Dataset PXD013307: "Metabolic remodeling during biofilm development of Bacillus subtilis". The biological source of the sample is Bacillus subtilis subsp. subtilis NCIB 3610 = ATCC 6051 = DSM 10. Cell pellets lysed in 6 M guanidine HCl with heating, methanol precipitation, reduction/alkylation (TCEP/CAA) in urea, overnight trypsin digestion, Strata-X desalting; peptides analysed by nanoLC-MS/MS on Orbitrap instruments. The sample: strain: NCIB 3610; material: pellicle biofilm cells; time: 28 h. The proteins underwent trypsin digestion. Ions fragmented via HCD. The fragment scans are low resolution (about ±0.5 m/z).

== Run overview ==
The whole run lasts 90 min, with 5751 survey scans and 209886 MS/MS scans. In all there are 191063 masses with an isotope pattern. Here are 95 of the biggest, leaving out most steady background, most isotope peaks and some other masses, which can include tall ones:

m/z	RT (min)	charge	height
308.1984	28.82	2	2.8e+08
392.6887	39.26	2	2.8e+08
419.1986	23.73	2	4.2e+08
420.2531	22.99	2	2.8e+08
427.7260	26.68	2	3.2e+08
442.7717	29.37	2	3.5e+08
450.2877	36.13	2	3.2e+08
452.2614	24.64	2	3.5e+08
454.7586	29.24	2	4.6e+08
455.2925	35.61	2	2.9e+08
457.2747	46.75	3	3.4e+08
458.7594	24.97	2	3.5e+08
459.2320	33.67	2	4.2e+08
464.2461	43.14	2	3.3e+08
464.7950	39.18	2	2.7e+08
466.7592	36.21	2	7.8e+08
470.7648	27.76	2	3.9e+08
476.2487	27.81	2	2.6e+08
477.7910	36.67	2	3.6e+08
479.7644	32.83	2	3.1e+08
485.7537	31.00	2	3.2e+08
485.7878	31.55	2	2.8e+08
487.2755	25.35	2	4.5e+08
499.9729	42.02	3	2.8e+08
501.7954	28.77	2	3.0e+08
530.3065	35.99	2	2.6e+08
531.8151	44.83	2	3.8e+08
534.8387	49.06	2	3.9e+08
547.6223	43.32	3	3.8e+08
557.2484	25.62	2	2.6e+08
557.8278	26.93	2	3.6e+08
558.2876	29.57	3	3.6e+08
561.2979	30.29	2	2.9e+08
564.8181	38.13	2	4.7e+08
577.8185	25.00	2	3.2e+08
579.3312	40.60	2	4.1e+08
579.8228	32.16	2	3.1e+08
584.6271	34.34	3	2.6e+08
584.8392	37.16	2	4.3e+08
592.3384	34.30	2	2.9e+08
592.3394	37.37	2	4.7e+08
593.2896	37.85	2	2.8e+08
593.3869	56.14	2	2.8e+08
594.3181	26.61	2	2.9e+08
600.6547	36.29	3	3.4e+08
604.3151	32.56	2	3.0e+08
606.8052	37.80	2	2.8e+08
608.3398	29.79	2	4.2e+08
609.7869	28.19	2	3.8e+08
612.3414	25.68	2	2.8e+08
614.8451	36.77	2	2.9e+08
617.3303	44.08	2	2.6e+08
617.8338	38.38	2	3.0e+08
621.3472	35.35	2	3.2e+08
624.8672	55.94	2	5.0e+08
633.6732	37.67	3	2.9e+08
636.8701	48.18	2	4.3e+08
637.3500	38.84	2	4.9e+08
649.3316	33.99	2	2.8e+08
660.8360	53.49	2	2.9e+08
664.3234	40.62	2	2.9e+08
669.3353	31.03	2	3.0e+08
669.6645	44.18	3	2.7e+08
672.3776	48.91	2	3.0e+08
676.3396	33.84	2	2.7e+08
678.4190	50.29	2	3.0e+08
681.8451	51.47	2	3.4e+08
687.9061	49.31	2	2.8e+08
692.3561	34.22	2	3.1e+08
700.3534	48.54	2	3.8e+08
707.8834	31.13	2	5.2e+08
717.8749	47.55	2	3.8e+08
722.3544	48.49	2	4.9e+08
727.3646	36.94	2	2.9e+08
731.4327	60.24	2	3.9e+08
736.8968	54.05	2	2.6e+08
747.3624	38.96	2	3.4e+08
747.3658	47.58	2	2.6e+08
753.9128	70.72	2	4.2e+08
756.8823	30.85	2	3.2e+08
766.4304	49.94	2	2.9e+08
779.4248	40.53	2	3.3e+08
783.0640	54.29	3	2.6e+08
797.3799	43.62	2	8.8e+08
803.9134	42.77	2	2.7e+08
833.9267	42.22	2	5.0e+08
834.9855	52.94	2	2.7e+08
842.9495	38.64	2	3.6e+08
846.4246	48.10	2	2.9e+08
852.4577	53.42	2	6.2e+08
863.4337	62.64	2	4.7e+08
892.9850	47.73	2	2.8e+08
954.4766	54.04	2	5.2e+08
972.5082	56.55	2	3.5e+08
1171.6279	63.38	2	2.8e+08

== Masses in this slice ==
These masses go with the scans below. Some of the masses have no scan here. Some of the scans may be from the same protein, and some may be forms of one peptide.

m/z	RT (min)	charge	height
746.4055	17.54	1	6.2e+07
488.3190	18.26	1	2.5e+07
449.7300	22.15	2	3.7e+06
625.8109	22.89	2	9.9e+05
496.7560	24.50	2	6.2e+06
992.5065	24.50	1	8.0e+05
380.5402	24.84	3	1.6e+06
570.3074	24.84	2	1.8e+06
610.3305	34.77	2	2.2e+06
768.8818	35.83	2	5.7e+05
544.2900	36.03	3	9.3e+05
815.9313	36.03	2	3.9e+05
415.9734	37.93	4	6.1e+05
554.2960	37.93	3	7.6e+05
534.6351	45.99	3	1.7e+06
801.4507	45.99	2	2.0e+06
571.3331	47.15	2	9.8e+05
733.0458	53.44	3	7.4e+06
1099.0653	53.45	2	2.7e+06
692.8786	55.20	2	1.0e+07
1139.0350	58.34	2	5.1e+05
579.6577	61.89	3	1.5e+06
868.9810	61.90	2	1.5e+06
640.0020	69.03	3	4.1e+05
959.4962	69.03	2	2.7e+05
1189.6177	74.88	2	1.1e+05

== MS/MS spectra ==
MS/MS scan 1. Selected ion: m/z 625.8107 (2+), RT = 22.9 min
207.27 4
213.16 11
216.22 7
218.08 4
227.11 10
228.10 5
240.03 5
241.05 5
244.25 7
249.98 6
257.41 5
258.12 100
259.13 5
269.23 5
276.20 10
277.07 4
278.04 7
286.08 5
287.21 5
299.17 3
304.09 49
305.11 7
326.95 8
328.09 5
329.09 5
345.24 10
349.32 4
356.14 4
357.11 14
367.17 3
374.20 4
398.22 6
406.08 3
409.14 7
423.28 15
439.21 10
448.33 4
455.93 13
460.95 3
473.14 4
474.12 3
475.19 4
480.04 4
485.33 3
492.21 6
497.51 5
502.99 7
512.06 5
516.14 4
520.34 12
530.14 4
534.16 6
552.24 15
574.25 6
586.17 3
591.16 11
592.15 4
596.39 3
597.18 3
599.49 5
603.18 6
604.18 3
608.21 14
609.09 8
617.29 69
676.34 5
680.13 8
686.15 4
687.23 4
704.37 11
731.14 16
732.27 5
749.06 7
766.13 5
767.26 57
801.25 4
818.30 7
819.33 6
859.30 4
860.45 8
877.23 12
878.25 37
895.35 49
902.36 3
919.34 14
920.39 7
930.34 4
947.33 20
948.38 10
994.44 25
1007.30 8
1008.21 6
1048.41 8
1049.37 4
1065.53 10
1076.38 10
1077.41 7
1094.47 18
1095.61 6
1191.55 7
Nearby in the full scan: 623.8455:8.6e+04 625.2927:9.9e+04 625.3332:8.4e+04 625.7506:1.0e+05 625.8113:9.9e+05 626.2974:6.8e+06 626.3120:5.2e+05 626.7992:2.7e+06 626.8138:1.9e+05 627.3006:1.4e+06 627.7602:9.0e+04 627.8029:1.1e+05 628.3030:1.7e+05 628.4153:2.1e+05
Ion assignments:
- 304.09: y2
- 731.14: y6
- 1007.30: y8
- 1094.47: y9
- 520.34: b4
- 591.16: b5
- 704.37: b6
- 818.30: b7
- 947.33: b8
- 1076.38: b9
- 286.08: y2-H2O
- 530.14: y4-NH3
- 357.11: y6-H2O++
- 227.11: b2-NH3
- 574.25: b5-NH3
- 801.25: b7-NH3
- 930.34: b8-NH3
- 492.21: a4
- 676.34: a6
- 919.34: a8
- 1048.41: a9
- 592.15: b5 iso1
- 732.27: y6 iso1
- 948.38: b8 iso1
- 1008.21: y8 iso1
- 1095.61: y9 iso1
Possible identities:
1) RSFEALNEER 0.99
From: DNA ligase (ligA, O31498)

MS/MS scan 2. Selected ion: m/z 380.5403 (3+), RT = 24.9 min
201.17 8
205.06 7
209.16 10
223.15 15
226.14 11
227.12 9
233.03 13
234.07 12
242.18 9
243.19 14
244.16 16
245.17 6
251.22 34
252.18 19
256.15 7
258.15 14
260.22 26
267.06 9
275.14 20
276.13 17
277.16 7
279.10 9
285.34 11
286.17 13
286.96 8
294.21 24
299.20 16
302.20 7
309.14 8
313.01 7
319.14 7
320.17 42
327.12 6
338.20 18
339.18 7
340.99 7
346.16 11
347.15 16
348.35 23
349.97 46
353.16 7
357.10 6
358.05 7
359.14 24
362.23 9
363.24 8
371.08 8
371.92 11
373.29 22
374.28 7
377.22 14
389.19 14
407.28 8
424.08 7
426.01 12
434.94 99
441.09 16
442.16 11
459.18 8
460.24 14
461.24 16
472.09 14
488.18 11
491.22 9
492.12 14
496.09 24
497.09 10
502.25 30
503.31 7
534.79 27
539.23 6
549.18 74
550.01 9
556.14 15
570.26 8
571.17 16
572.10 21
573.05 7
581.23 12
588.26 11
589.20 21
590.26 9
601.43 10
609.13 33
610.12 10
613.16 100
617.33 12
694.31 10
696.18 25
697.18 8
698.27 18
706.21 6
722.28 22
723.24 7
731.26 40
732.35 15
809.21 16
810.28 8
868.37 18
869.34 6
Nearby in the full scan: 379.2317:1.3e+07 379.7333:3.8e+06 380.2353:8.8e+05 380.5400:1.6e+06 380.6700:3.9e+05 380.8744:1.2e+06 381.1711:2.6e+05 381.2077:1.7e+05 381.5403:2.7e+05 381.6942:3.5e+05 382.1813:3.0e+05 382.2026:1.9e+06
Ion assignments:
- 260.22: y2
- 373.29: y3
- 488.18: y4
- 617.33: y5
- 309.14: y5++
- 731.26: y6
- 868.37: y7
- 434.94: y7++
- 491.22: y8++
- 534.79: y9++
- 242.18: y2-H2O
- 244.16: a3
- 374.28: y3 iso1
- 732.35: y6 iso1
- 869.34: y7 iso1
Possible identities:
1) ASLHNEDLIK 0.99
From: DNA ligase (ligA, O31498)

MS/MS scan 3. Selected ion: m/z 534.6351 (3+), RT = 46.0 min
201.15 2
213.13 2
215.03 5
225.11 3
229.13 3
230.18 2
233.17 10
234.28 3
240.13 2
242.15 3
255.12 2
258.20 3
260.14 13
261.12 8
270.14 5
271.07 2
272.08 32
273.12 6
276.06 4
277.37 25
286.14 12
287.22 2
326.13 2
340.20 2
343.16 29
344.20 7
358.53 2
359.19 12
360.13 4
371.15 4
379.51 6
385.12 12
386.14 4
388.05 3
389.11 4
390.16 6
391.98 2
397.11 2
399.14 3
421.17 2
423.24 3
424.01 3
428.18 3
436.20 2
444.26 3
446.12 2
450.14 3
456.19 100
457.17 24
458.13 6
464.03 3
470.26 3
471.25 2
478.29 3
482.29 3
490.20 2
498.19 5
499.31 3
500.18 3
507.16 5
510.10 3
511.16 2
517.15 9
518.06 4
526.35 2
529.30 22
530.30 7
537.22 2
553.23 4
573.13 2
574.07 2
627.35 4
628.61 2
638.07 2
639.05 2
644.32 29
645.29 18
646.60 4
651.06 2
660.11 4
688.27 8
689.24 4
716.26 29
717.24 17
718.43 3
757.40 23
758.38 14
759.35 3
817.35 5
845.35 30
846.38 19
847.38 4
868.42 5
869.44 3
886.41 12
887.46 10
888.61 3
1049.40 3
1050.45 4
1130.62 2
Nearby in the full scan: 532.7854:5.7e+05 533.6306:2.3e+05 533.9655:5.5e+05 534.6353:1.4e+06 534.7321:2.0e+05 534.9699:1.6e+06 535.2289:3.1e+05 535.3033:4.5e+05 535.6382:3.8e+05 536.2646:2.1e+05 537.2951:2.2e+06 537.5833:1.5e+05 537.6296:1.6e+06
Ion assignments:
- 260.14: y2
- 359.19: y3
- 529.30: y5
- 644.32: y6
- 757.40: y7
- 886.41: y8
- 343.16: b3
- 456.19: b4
- 553.23: b5
- 277.37: b5++
- 716.26: b6
- 845.35: b7
- 537.22: b9++
- 242.15: y2-H2O
- 627.35: y6-NH3
- 326.13: b3-NH3
- 688.27: a6 or y12++
- 360.13: y3 iso1
- 457.17: b4 iso1
- 530.30: y5 iso1
- 717.24: b6 iso1
- 758.38: y7 iso1
- 846.38: b7 iso1
Possible identities:
1) RADLPYEIDGIVIK 0.99
From: DNA ligase (ligA, O31498)

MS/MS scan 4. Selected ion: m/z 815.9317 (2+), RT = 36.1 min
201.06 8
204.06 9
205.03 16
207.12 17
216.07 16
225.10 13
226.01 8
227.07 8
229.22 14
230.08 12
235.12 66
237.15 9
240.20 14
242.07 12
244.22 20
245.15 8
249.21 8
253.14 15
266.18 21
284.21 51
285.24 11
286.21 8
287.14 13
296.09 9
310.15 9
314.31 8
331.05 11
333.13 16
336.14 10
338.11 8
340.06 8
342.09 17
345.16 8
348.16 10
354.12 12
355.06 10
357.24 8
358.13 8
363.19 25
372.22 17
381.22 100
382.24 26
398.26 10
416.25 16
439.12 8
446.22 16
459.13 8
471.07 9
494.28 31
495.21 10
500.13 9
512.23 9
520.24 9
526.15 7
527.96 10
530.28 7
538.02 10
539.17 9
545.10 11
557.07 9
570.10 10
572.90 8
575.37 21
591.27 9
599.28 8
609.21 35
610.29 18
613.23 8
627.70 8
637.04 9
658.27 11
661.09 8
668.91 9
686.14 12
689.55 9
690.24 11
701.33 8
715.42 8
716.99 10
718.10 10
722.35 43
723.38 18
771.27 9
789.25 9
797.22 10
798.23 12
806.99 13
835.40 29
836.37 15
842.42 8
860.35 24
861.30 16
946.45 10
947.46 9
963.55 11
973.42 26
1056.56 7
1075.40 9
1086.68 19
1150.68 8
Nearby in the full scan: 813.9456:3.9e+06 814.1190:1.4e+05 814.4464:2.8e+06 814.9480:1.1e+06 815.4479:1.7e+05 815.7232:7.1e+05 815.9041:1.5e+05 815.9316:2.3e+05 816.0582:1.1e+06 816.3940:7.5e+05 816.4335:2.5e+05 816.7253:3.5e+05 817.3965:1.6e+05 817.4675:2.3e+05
Ion assignments:
- 333.13: y3
- 446.22: y4
- 575.37: y5
- 690.24: y6
- 789.25: y7
- 860.35: y8
- 973.42: y9
- 1086.68: y10
- 287.14: b3
- 416.25: b4
- 545.10: b5
- 658.27: b6
- 1056.56: b10
- 398.26: b4-H2O
- 771.27: b7 or y7-H2O
- 806.99: p-H2O++
- 861.30: y8 iso1
Possible identities:
1) ASKEELLAVDEIGEK 0.99
From: DNA ligase (ligA, O31498)

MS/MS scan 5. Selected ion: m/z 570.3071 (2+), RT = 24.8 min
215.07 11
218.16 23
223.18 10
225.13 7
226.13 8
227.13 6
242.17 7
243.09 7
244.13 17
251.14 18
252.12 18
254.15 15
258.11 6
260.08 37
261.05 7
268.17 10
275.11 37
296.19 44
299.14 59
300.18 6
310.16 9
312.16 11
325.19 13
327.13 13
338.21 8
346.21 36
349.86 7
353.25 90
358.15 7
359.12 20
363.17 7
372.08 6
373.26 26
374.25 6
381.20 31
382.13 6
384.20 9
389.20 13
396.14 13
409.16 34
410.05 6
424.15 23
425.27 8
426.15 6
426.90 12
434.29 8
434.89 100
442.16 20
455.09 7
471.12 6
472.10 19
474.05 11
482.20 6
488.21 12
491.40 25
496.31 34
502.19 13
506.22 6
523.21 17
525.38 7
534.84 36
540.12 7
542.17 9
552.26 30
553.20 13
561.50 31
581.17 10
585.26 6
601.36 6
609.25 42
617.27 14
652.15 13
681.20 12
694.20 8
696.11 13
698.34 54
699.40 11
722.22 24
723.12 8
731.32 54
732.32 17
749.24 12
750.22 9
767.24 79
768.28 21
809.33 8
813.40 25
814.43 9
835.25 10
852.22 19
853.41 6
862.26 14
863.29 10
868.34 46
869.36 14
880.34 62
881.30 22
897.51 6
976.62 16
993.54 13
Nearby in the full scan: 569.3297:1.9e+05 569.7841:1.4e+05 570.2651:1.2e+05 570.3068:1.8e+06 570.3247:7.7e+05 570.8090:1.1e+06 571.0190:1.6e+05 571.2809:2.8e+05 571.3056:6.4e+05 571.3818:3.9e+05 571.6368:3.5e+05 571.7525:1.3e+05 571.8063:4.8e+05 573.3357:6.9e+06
The same neutral mass as scan 2, at another charge and at about the same time. The peaks in common include that scan's y3, y4, y5, y6, y7, y7++, y8++ and y9++.
Ion assignments:
- 260.08: y2
- 373.26: y3
- 488.21: y4
- 617.27: y5
- 731.32: y6
- 868.34: y7
- 434.89: y7++
- 491.40: y8++
- 534.84: y9++
- 409.16: b4
- 523.21: b5
- 652.15: b6
- 767.24: b7
- 880.34: b8
- 242.17: y2-H2O
- 243.09: y2-NH3
- 254.15: b3-H2O
- 506.22: b5-NH3
- 749.24: b7-H2O
- 862.26: b8-H2O
- 244.13: a3
- 381.20: a4
- 561.50: p-H2O++
- 374.25: y3 iso1
- 410.05: b4 iso1
- 732.32: y6 iso1
- 768.28: b7 iso1
- 869.36: y7 iso1
- 881.30: b8 iso1
Possible identities:
1) ASLHNEDLIK 0.99
From: DNA ligase (ligA, O31498)

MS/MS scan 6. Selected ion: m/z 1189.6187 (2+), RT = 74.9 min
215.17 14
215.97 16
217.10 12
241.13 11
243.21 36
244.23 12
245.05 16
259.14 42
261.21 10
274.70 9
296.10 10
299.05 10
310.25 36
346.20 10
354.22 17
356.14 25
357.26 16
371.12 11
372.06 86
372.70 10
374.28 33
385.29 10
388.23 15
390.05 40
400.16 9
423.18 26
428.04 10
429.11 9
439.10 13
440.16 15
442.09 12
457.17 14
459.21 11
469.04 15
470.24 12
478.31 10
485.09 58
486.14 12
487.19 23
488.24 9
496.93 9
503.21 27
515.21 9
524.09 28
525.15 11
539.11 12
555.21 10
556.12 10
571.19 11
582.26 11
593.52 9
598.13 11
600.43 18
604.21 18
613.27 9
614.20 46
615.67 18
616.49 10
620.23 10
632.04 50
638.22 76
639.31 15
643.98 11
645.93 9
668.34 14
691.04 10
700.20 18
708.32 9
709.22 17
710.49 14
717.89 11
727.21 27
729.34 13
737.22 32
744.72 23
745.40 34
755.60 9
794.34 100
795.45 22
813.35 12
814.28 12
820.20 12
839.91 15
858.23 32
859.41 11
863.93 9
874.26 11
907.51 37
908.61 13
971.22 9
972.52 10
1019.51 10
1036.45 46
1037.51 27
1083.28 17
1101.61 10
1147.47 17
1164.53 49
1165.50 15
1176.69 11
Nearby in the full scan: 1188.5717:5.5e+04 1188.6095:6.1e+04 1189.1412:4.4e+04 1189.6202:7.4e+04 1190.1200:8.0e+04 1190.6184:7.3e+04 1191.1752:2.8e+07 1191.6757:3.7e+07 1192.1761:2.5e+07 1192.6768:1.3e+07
Ion assignments:
- 310.25: y2
- 423.18: y3
- 524.09: y4
- 638.22: y5
- 737.22: y6
- 794.34: y7
- 907.51: y8
- 1036.45: y9
- 1164.53: y10
- 259.14: b2
- 390.05: b3
- 503.21: b4
- 632.04: b5
- 745.40: b6
- 858.23: b7
- 972.52: b8
- 1101.61: b9
- 241.13: b2-H2O
- 372.06: b3-H2O
- 485.09: b4-H2O
- 614.20: b5-H2O
- 727.21: b6-H2O
- 1083.28: b9-H2O
- 604.21: a5
- 486.14: b4-H2O iso1
- 525.15: y4 iso1
- 639.31: y5 iso1
- 795.45: y7 iso1
- 859.41: b7 iso1
- 908.61: y8 iso1
- 1037.51: y9 iso1
- 1165.50: y10 iso1
Possible identities:
1) EEMLELLNELQELGVNTLYK 0.99
From: DNA ligase (ligA, O31498)

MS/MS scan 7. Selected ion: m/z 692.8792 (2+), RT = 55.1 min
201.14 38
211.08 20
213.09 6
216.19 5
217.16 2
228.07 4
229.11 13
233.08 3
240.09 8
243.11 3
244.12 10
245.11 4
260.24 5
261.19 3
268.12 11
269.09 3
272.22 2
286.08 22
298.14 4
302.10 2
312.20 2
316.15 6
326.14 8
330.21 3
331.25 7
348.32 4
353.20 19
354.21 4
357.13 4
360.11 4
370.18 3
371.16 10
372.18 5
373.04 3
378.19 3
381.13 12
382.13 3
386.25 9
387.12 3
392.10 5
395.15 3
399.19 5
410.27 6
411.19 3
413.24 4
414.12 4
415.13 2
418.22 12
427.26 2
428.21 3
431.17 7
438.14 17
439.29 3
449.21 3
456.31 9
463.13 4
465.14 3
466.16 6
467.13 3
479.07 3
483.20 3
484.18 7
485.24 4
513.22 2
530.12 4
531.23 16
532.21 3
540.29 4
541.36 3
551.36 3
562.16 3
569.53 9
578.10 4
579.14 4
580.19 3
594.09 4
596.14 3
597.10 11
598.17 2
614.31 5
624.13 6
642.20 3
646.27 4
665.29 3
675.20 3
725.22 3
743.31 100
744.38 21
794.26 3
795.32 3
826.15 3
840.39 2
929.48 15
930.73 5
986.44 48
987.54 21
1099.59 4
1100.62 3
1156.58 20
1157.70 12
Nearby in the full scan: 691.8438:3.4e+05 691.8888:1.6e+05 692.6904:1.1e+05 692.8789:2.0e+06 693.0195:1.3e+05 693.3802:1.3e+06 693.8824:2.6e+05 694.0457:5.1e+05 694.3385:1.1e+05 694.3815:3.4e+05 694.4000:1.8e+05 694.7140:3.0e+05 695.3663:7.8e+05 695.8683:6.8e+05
Ion assignments:
- 260.24: y2
- 331.25: y3
- 418.22: y4
- 531.23: y5
- 646.27: y6
- 743.31: y7
- 929.48: y8
- 986.44: y9
- 1099.59: y10
- 1156.58: y11
- 229.11: b2
- 286.08: b3
- 399.19: b4
- 642.20: b6
- 243.11: y2-NH3
- 211.08: b2-H2O
- 268.12: b3-H2O
- 381.13: b4-H2O
- 438.14: b5-H2O
- 201.14: a2
- 371.16: a4
- 428.21: a5
- 614.31: a6
- 456.31: b5 or y8-H2O++
- 382.13: b4-H2O iso1
- 439.29: b5-H2O iso1
- 532.21: y5 iso1
- 744.38: y7 iso1
- 987.54: y9 iso1
- 1100.62: y10 iso1
- 1157.70: y11 iso1
Possible identities:
1) EVGLGWPDLSALK 0.99
From: Uncharacterized N-acetyltransferase YuaI (yuaI, O32075)

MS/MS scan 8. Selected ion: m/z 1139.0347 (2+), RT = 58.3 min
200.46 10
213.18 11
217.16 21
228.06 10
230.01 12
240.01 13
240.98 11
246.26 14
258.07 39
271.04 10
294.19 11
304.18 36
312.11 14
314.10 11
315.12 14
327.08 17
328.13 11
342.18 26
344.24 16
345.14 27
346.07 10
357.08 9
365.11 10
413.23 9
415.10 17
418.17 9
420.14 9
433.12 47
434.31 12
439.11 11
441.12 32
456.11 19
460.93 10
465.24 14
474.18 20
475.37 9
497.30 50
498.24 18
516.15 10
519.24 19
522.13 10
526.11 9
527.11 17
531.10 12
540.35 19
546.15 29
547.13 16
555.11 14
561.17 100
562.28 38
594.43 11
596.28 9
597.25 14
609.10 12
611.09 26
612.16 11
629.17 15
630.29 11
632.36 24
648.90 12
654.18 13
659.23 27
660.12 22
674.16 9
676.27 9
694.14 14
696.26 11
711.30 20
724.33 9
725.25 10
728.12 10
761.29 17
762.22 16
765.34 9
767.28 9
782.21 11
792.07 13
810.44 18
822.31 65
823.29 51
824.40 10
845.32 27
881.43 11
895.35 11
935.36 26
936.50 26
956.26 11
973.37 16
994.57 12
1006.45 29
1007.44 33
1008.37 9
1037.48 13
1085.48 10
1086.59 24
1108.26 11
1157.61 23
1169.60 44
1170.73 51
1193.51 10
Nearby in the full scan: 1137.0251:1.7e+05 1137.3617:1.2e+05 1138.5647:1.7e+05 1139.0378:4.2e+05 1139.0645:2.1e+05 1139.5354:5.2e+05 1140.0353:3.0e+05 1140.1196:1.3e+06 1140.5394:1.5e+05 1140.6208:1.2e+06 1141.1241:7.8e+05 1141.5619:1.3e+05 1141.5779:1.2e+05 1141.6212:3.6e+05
Ion assignments:
- 304.18: y2
- 433.12: y3
- 546.15: y4
- 659.23: y5
- 822.31: y6
- 935.36: y7
- 1006.45: y8
- 1169.60: y9
- 217.16: b2
- 345.14: b3
- 474.18: b4
- 531.10: b5
- 694.14: b6
- 1108.26: b10
- 327.08: b3-H2O
- 456.11: b4-H2O
- 676.27: b6-H2O
- 434.31: y3 iso1
- 475.37: b4 iso1
Possible identities:
1) SEQEGYDGELYAIYLLEER 0.99
From: Uncharacterized N-acetyltransferase YuaI (yuaI, O32075)

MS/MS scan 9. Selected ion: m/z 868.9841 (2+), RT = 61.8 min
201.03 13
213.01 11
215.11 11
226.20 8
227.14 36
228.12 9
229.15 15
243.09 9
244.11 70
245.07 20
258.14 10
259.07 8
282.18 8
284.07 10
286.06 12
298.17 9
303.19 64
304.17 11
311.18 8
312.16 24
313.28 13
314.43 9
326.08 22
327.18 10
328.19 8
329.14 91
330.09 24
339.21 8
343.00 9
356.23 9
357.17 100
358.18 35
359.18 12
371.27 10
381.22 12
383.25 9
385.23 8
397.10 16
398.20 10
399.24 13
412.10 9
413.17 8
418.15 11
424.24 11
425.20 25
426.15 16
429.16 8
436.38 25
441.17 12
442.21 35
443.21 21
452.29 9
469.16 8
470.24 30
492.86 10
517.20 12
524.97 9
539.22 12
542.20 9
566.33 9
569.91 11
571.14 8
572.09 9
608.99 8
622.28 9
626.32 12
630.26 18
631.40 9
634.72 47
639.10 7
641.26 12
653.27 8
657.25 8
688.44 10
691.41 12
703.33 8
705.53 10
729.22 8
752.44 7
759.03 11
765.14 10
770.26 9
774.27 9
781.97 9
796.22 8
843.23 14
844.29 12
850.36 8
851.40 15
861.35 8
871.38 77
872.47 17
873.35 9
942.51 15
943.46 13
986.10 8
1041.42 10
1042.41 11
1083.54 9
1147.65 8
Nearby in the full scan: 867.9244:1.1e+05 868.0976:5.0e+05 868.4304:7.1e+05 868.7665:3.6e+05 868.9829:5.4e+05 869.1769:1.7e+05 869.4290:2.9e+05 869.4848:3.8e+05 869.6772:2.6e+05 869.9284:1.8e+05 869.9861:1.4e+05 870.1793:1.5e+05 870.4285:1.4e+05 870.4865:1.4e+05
Ion assignments:
- 303.19: y2
- 418.15: y3
- 517.20: y4
- 630.26: y5
- 942.51: y8
- 634.72: y11++
- 244.11: b3
- 357.17: b4
- 470.24: b5
- 339.21: b4-H2O
- 452.29: b5-H2O
- 329.14: a4
- 442.21: a5
- 358.18: b4 iso1
- 631.40: y5 iso1
Possible identities:
1) AGDIIPEVVNVLVDQR 0.99
From: DNA ligase (ligA, O31498)

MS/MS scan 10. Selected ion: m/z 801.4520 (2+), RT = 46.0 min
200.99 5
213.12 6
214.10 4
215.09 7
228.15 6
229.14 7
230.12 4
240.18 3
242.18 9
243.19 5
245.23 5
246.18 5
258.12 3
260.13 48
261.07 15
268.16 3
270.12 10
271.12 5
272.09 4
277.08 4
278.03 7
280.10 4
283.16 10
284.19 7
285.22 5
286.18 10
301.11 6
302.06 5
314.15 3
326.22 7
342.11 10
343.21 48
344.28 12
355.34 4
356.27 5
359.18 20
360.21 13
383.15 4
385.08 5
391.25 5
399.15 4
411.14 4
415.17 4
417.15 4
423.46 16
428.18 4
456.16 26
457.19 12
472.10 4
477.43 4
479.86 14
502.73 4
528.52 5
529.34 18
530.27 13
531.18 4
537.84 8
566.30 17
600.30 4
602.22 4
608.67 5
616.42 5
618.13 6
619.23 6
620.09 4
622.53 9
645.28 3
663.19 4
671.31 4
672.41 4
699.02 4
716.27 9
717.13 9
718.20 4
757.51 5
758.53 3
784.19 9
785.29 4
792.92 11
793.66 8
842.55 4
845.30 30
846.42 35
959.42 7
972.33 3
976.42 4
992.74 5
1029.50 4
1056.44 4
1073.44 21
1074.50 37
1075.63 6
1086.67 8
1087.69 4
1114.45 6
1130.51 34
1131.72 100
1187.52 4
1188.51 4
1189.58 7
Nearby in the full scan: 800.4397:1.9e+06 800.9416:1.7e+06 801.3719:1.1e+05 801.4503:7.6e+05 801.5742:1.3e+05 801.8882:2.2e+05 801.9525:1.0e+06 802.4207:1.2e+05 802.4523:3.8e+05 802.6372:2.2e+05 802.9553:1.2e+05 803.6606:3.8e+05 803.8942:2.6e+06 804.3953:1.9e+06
The same neutral mass as scan 3, in a different charge state and at about the same time. The peaks in common include scan 3's b3, b4, b6, b7, y2, y3, y5 and y7.
Ion assignments:
- 260.13: y2
- 359.18: y3
- 529.34: y5
- 757.51: y7
- 228.15: b2
- 343.21: b3
- 456.16: b4
- 716.27: b6
- 845.30: b7
- 479.86: b8++
- 1073.44: b9
- 1130.51: b10
- 622.53: b11++
- 242.18: y2-H2O
- 342.11: y3-NH3
- 1056.44: b9-NH3
- 428.18: a4
Possible identities:
1) RADLPYEIDGIVIK 0.99
From: DNA ligase (ligA, O31498)

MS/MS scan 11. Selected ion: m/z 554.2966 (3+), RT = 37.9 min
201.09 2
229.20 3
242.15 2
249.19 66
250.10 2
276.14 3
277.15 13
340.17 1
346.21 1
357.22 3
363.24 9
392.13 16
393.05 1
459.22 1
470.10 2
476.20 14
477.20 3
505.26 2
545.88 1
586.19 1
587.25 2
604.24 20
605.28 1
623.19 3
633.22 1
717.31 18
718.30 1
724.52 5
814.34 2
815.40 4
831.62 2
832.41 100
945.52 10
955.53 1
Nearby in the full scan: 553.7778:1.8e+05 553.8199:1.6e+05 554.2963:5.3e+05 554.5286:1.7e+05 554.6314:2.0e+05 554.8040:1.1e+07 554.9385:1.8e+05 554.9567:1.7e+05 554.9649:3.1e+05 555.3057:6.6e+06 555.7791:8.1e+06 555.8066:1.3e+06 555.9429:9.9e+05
Ion assignments:
- 831.62: y7
- 623.19: y10++
Possible identities:
1) TLAMHFESLENLKK 0.90
From: DNA ligase (ligA, O31498)

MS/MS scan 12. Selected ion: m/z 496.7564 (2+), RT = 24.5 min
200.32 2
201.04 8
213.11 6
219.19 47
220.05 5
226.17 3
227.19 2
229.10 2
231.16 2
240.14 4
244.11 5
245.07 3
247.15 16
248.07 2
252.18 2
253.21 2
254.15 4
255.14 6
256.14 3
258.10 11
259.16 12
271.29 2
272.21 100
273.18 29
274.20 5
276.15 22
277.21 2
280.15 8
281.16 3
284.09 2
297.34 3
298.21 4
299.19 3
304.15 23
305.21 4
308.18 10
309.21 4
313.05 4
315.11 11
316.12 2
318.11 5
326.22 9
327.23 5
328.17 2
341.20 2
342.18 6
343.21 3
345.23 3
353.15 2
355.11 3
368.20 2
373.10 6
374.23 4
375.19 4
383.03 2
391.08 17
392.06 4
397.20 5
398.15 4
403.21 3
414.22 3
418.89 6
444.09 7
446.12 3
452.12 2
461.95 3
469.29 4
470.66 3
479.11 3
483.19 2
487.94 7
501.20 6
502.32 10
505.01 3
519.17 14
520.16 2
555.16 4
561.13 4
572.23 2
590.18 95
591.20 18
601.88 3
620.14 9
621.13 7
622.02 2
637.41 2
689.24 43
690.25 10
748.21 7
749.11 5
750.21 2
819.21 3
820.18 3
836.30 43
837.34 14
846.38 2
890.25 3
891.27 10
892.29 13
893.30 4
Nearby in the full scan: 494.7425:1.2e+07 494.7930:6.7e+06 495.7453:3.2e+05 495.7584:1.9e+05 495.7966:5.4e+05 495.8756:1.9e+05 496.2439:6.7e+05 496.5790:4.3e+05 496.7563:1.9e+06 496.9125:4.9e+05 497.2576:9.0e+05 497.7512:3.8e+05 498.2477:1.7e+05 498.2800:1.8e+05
Ion assignments:
- 391.08: y3
- 519.17: y4
- 590.18: y5
- 689.24: y6
- 836.30: y7
- 304.15: b3
- 403.21: b4
- 846.38: b8
- 258.10: y2-H2O
- 373.10: y3-H2O
- 276.15: y2 or a3
- 392.06: y3 iso1
- 520.16: y4 iso1
- 591.20: y5 iso1
- 690.25: y6 iso1
- 837.34: y7 iso1
Possible identities:
1) GVFVAQDEK 0.99
From: Uncharacterized N-acetyltransferase YuaI (yuaI, O32075)

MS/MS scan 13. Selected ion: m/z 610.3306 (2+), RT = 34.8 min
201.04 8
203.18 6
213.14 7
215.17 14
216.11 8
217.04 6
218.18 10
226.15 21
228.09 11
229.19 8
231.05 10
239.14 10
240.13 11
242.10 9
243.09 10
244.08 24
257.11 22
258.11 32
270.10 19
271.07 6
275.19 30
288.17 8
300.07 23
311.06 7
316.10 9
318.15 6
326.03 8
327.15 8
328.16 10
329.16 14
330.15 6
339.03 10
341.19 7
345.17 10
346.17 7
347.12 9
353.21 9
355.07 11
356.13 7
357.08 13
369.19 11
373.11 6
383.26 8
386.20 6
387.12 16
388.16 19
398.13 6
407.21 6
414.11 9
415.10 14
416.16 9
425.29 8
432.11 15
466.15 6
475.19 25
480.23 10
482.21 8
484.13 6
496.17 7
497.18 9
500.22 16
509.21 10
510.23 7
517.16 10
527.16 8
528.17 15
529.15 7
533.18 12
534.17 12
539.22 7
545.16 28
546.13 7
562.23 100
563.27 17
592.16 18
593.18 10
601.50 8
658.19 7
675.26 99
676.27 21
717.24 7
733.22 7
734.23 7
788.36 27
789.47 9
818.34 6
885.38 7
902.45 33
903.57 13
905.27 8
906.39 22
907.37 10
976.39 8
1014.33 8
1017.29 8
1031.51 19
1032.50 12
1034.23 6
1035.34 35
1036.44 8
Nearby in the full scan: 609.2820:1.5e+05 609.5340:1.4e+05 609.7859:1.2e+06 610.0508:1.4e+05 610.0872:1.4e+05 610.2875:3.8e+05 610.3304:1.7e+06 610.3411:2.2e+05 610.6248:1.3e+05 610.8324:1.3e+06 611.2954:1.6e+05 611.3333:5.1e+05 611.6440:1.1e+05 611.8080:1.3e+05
Ion assignments:
- 275.19: y2
- 388.16: y3
- 475.19: y4
- 562.23: y5
- 675.26: y6
- 788.36: y7
- 902.45: y8
- 1031.51: y9
- 318.15: b3
- 432.11: b4
- 545.16: b5
- 658.19: b6
- 257.11: y2-H2O
- 258.11: y2-NH3
- 885.38: y8-NH3
- 300.07: b3-H2O
- 414.11: b4-H2O
- 415.10: b4-NH3
- 527.16: b5-H2O
- 528.17: b5-NH3
- 601.50: p-H2O++
- 529.15: b5-NH3 iso1
- 546.13: b5 iso1
- 563.27: y5 iso1
- 676.27: y6 iso1
- 789.47: y7 iso1
- 903.57: y8 iso1
- 1032.50: y9 iso1
Possible identities:
1) STENLISSIQK 0.99
From: DNA ligase (ligA, O31498)

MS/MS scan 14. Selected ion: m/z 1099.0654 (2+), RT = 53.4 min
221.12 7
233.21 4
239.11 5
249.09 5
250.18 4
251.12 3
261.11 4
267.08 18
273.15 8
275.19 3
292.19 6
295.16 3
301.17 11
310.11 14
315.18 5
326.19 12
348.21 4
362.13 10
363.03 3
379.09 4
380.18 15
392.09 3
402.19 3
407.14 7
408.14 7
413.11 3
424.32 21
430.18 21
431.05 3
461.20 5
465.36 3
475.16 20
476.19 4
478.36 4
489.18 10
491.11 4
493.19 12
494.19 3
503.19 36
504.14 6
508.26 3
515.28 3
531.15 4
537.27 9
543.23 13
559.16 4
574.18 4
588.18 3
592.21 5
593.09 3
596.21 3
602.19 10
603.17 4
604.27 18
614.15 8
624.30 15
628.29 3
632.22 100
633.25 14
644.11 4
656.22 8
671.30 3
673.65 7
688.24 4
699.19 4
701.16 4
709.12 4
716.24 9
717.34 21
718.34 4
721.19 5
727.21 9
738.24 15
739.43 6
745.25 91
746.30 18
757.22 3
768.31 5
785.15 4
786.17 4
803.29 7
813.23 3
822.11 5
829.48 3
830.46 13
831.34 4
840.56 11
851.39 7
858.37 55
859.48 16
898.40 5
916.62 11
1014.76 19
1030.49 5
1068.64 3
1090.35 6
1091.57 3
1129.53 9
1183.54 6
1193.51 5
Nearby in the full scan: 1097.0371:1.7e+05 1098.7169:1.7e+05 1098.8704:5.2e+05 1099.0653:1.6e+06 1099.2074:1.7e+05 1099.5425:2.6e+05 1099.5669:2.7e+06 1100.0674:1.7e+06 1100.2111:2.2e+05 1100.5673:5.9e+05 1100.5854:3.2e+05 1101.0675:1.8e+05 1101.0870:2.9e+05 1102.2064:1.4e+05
Ion assignments:
- 310.11: y2
- 424.32: y3
- 537.27: y4
- 624.30: y5
- 738.24: y6
- 851.39: y7
- 1129.53: y9
- 916.62: y15++
- 503.19: b4
- 632.22: b5
- 745.25: b6
- 858.37: b7
- 1068.64: b9
- 1183.54: b10
- 292.19: y2-H2O
- 407.14: y3-NH3
- 348.21: b3-H2O
- 614.15: b5-H2O
- 727.21: b6-H2O
- 475.16: a4
- 604.27: a5
- 717.34: a6
- 830.46: a7
- 504.14: b4 iso1
- 633.25: b5 iso1
- 739.43: y6 iso1
- 746.30: b6 iso1
- 859.48: b7 iso1
Possible identities:
1) TTYHEIIPIDYLNSLNYK 0.99
From: Uncharacterized N-acetyltransferase YuaI (yuaI, O32075)

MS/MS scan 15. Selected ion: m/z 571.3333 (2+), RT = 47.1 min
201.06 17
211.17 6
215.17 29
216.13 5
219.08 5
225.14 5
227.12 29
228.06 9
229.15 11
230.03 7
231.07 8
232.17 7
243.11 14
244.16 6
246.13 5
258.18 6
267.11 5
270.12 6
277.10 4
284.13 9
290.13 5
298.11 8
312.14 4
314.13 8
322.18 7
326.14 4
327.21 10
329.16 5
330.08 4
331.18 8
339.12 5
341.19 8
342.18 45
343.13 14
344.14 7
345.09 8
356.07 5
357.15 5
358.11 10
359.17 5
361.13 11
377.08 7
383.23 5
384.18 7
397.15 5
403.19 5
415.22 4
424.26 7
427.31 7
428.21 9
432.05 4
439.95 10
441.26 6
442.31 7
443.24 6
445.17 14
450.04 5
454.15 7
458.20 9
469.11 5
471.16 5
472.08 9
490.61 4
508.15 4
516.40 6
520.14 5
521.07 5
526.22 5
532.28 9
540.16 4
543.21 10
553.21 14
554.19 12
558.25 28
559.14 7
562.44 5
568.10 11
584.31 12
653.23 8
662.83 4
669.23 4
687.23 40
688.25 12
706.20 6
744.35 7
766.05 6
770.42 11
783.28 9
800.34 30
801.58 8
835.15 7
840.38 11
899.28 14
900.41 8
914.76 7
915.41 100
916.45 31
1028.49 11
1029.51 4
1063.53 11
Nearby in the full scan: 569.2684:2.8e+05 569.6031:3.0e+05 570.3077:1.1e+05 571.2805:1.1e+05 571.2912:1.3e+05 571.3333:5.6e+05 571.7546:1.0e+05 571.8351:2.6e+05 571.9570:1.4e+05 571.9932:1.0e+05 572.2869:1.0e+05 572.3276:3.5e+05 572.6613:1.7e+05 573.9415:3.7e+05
Ion assignments:
- 331.18: y3
- 445.17: y4
- 558.25: y5
- 687.23: y6
- 800.34: y7
- 915.41: y8
- 458.20: y8++
- 1028.49: y9
- 227.12: b2
- 342.18: b3
- 584.31: b5
- 428.21: y4-NH3
- 314.13: a3 or y3-NH3
- 559.14: y5 iso1
- 688.25: y6 iso1
- 916.45: y8 iso1
- 1029.51: y9 iso1
Possible identities:
1) LLDIELNVGR 0.99
From: DNA ligase (ligA, O31498)

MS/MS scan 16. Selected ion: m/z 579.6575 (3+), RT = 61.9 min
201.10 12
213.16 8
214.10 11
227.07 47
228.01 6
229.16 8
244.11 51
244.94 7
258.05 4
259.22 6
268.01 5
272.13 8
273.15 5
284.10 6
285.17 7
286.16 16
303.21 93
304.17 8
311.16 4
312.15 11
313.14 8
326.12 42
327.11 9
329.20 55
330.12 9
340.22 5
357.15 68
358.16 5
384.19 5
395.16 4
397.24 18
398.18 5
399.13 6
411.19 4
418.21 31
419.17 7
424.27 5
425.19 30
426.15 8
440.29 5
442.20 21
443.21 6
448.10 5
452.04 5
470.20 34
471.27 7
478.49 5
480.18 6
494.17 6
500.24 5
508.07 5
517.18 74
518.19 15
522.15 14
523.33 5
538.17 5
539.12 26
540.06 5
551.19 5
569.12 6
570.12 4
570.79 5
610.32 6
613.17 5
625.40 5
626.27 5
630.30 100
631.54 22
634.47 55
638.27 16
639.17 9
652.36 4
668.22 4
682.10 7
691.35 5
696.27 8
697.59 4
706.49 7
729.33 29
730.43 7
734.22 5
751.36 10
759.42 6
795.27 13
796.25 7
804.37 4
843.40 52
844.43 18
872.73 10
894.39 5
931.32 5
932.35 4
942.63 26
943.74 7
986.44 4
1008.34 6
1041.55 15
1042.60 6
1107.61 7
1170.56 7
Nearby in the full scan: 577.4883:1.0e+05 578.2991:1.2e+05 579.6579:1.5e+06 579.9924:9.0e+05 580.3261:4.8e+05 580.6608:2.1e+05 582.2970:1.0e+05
Same neutral mass as scan 9, in a different charge state and at about the same time. Shared peaks include that scan's b3, b4, b5, y2, y3, y4, y5 and y11++.
Ion assignments:
- 303.21: y2
- 418.21: y3
- 517.18: y4
- 630.30: y5
- 729.33: y6
- 843.40: y7
- 1041.55: y9
- 1170.56: y10
- 634.47: y11++
- 244.11: b3
- 357.15: b4
- 470.20: b5
- 696.27: b7
- 795.27: b8
- 894.39: b9
- 1107.61: b11
- 286.16: y2-NH3
- 442.20: a5
- 358.16: b4 iso1
- 419.17: y3 iso1
- 471.27: b5 iso1
- 518.19: y4 iso1
- 730.43: y6 iso1
- 796.25: b8 iso1
- 844.43: y7 iso1
- 1042.60: y9 iso1
Possible identities:
1) AGDIIPEVVNVLVDQR 0.99
From: DNA ligase (ligA, O31498)

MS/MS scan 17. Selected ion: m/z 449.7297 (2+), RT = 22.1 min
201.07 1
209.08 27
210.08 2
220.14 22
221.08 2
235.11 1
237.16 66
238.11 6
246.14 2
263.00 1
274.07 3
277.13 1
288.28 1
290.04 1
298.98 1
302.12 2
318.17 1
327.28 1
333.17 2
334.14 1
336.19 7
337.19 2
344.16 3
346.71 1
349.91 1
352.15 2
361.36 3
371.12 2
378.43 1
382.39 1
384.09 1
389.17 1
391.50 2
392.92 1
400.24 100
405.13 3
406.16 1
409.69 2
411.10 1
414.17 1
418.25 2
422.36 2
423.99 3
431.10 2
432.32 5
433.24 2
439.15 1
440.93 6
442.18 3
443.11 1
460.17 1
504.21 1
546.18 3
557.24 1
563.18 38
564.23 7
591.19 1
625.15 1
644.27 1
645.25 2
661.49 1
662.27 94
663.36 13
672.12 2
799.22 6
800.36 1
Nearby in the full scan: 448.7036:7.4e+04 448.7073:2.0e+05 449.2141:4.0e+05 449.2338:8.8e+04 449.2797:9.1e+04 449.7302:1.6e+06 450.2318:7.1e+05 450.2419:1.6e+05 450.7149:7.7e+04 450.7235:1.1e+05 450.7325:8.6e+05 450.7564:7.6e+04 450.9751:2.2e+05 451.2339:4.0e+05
Ion assignments:
- 563.18: y4
- 662.27: y5
- 400.24: y6++
- 237.16: b2
- 336.19: b3
- 344.16: y2-NH3
- 431.10: y3-NH3
- 546.18: y4-NH3
- 645.25: y5-NH3
- 220.14: b2-NH3
- 209.08: a2
- 564.23: y4 iso1
- 663.36: y5 iso1
Possible identities:
1) VHVDSWR 0.80
2) anything else 0.20
From: Uncharacterized N-acetyltransferase YuaI (yuaI, O32075), if the peptide is right

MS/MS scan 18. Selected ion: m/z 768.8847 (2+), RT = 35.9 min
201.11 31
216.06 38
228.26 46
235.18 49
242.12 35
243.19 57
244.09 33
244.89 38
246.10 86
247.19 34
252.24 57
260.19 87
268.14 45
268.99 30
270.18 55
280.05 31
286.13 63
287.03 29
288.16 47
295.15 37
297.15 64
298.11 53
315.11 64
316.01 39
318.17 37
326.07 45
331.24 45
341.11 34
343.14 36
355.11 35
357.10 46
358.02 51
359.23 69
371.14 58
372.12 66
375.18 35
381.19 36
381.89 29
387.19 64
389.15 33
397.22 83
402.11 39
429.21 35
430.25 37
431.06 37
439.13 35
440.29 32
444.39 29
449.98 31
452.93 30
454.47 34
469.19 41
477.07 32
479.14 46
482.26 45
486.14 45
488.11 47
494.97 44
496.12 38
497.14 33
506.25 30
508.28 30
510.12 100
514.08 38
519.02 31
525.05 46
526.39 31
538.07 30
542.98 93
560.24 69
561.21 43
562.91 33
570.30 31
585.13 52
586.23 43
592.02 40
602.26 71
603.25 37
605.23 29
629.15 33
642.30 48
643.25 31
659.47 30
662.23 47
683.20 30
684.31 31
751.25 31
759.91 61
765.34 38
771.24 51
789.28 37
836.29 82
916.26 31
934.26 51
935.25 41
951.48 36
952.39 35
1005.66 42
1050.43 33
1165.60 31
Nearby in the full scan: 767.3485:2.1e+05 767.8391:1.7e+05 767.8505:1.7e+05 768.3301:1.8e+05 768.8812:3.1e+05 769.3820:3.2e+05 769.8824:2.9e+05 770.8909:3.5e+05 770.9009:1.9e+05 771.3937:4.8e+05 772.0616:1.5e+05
Ion assignments:
- 260.19: y2
- 389.15: y3
- 602.26: y5
- 765.34: y6
- 836.29: y7
- 1050.43: y9
- 1165.60: y10
- 216.06: b2
- 315.11: b3
- 372.12: b4
- 242.12: y2-H2O
- 297.15: b3-H2O
- 355.11: b4-NH3
- 469.19: b5-H2O
- 683.20: b7-H2O
- 759.91: p-H2O++
- 603.25: y5 iso1
Possible identities:
1) QSVGDDVAYNVELK 0.99
From: DNA ligase (ligA, O31498)

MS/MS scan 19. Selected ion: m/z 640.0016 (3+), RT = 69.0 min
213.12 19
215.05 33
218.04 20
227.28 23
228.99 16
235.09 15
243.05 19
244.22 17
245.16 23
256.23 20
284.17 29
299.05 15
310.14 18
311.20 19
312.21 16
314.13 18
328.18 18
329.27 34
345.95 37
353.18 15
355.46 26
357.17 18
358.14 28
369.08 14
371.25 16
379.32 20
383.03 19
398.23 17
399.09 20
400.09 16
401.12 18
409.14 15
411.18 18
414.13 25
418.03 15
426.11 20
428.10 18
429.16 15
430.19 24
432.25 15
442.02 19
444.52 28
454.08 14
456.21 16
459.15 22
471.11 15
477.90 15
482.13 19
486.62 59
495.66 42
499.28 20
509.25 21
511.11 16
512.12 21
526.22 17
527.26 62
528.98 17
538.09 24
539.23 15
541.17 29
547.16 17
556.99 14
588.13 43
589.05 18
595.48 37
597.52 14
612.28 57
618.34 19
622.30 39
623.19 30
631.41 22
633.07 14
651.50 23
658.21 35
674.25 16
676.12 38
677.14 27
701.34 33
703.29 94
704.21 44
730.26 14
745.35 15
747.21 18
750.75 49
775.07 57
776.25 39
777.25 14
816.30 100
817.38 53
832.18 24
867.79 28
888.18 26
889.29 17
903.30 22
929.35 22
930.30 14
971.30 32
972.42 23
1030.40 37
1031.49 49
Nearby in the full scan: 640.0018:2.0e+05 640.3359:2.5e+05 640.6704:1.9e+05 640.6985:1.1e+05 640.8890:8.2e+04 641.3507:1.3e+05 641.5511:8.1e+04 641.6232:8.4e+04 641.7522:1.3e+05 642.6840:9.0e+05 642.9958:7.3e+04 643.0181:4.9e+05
Ion assignments:
- 345.95: y3
- 459.15: y4
- 588.13: y5
- 703.29: y6
- 816.30: y7
- 929.35: y8
- 1030.40: y9
- 622.30: y11++
- 750.75: y13++
- 418.03: b4
- 547.16: b5
- 676.12: b6
- 775.07: b7
- 888.18: b8
- 444.52: b8++
- 495.66: b9++
- 730.26: b13++
- 218.04: y2 or b2
- 589.05: y5 iso1
- 704.21: y6 iso1
- 817.38: y7 iso1
- 889.29: b8 iso1
- 930.30: y8 iso1
Possible identities:
1) C(cam)GSIEEVITLIDELQAK 0.99
From: DNA ligase (ligA, O31498)

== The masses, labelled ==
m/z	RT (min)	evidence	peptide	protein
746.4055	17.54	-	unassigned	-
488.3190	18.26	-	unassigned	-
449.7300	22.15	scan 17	VHVDSWR (uncertain)	yuaI, if the peptide is right
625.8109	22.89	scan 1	RSFEALNEER	ligA
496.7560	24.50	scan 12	GVFVAQDEK	yuaI
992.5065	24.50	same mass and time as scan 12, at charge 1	GVFVAQDEK	yuaI
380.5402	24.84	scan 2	ASLHNEDLIK	ligA
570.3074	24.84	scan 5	ASLHNEDLIK	ligA
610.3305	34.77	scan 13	STENLISSIQK	ligA
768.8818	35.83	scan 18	QSVGDDVAYNVELK	ligA
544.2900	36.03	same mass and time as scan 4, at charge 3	ASKEELLAVDEIGEK	ligA
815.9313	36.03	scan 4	ASKEELLAVDEIGEK	ligA
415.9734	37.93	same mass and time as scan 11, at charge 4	TLAMHFESLENLKK	ligA
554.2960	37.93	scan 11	TLAMHFESLENLKK	ligA
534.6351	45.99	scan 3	RADLPYEIDGIVIK	ligA
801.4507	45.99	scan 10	RADLPYEIDGIVIK	ligA
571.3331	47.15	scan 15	LLDIELNVGR	ligA
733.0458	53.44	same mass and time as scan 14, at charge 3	TTYHEIIPIDYLNSLNYK	yuaI
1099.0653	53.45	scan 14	TTYHEIIPIDYLNSLNYK	yuaI
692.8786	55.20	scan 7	EVGLGWPDLSALK	yuaI
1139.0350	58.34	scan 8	SEQEGYDGELYAIYLLEER	yuaI
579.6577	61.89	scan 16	AGDIIPEVVNVLVDQR	ligA
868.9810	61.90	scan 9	AGDIIPEVVNVLVDQR	ligA
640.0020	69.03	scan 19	C(cam)GSIEEVITLIDELQAK	ligA
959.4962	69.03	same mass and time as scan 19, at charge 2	C(cam)GSIEEVITLIDELQAK	ligA
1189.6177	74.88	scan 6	EEMLELLNELQELGVNTLYK	ligA

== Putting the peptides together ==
- Scans 1, 2, 3, 4, 5, 6, 9, 10, 11, 13, 15, 16, 18 and 19: 11 peptides of DNA ligase (ligA, O31498). These scans cover residues 102-115, 176-185, 256-286, 320-329, 352-361, 376-391, 487-497, 522-550 and 562-581 of its 668 residues.
- Scans 7, 8, 12 and 14: 4 peptides of Uncharacterized N-acetyltransferase YuaI (yuaI, O32075). These scans cover residues 25-42, 55-63, 77-95 and 156-168 of its 173 residues. Scan 17 may belong here too.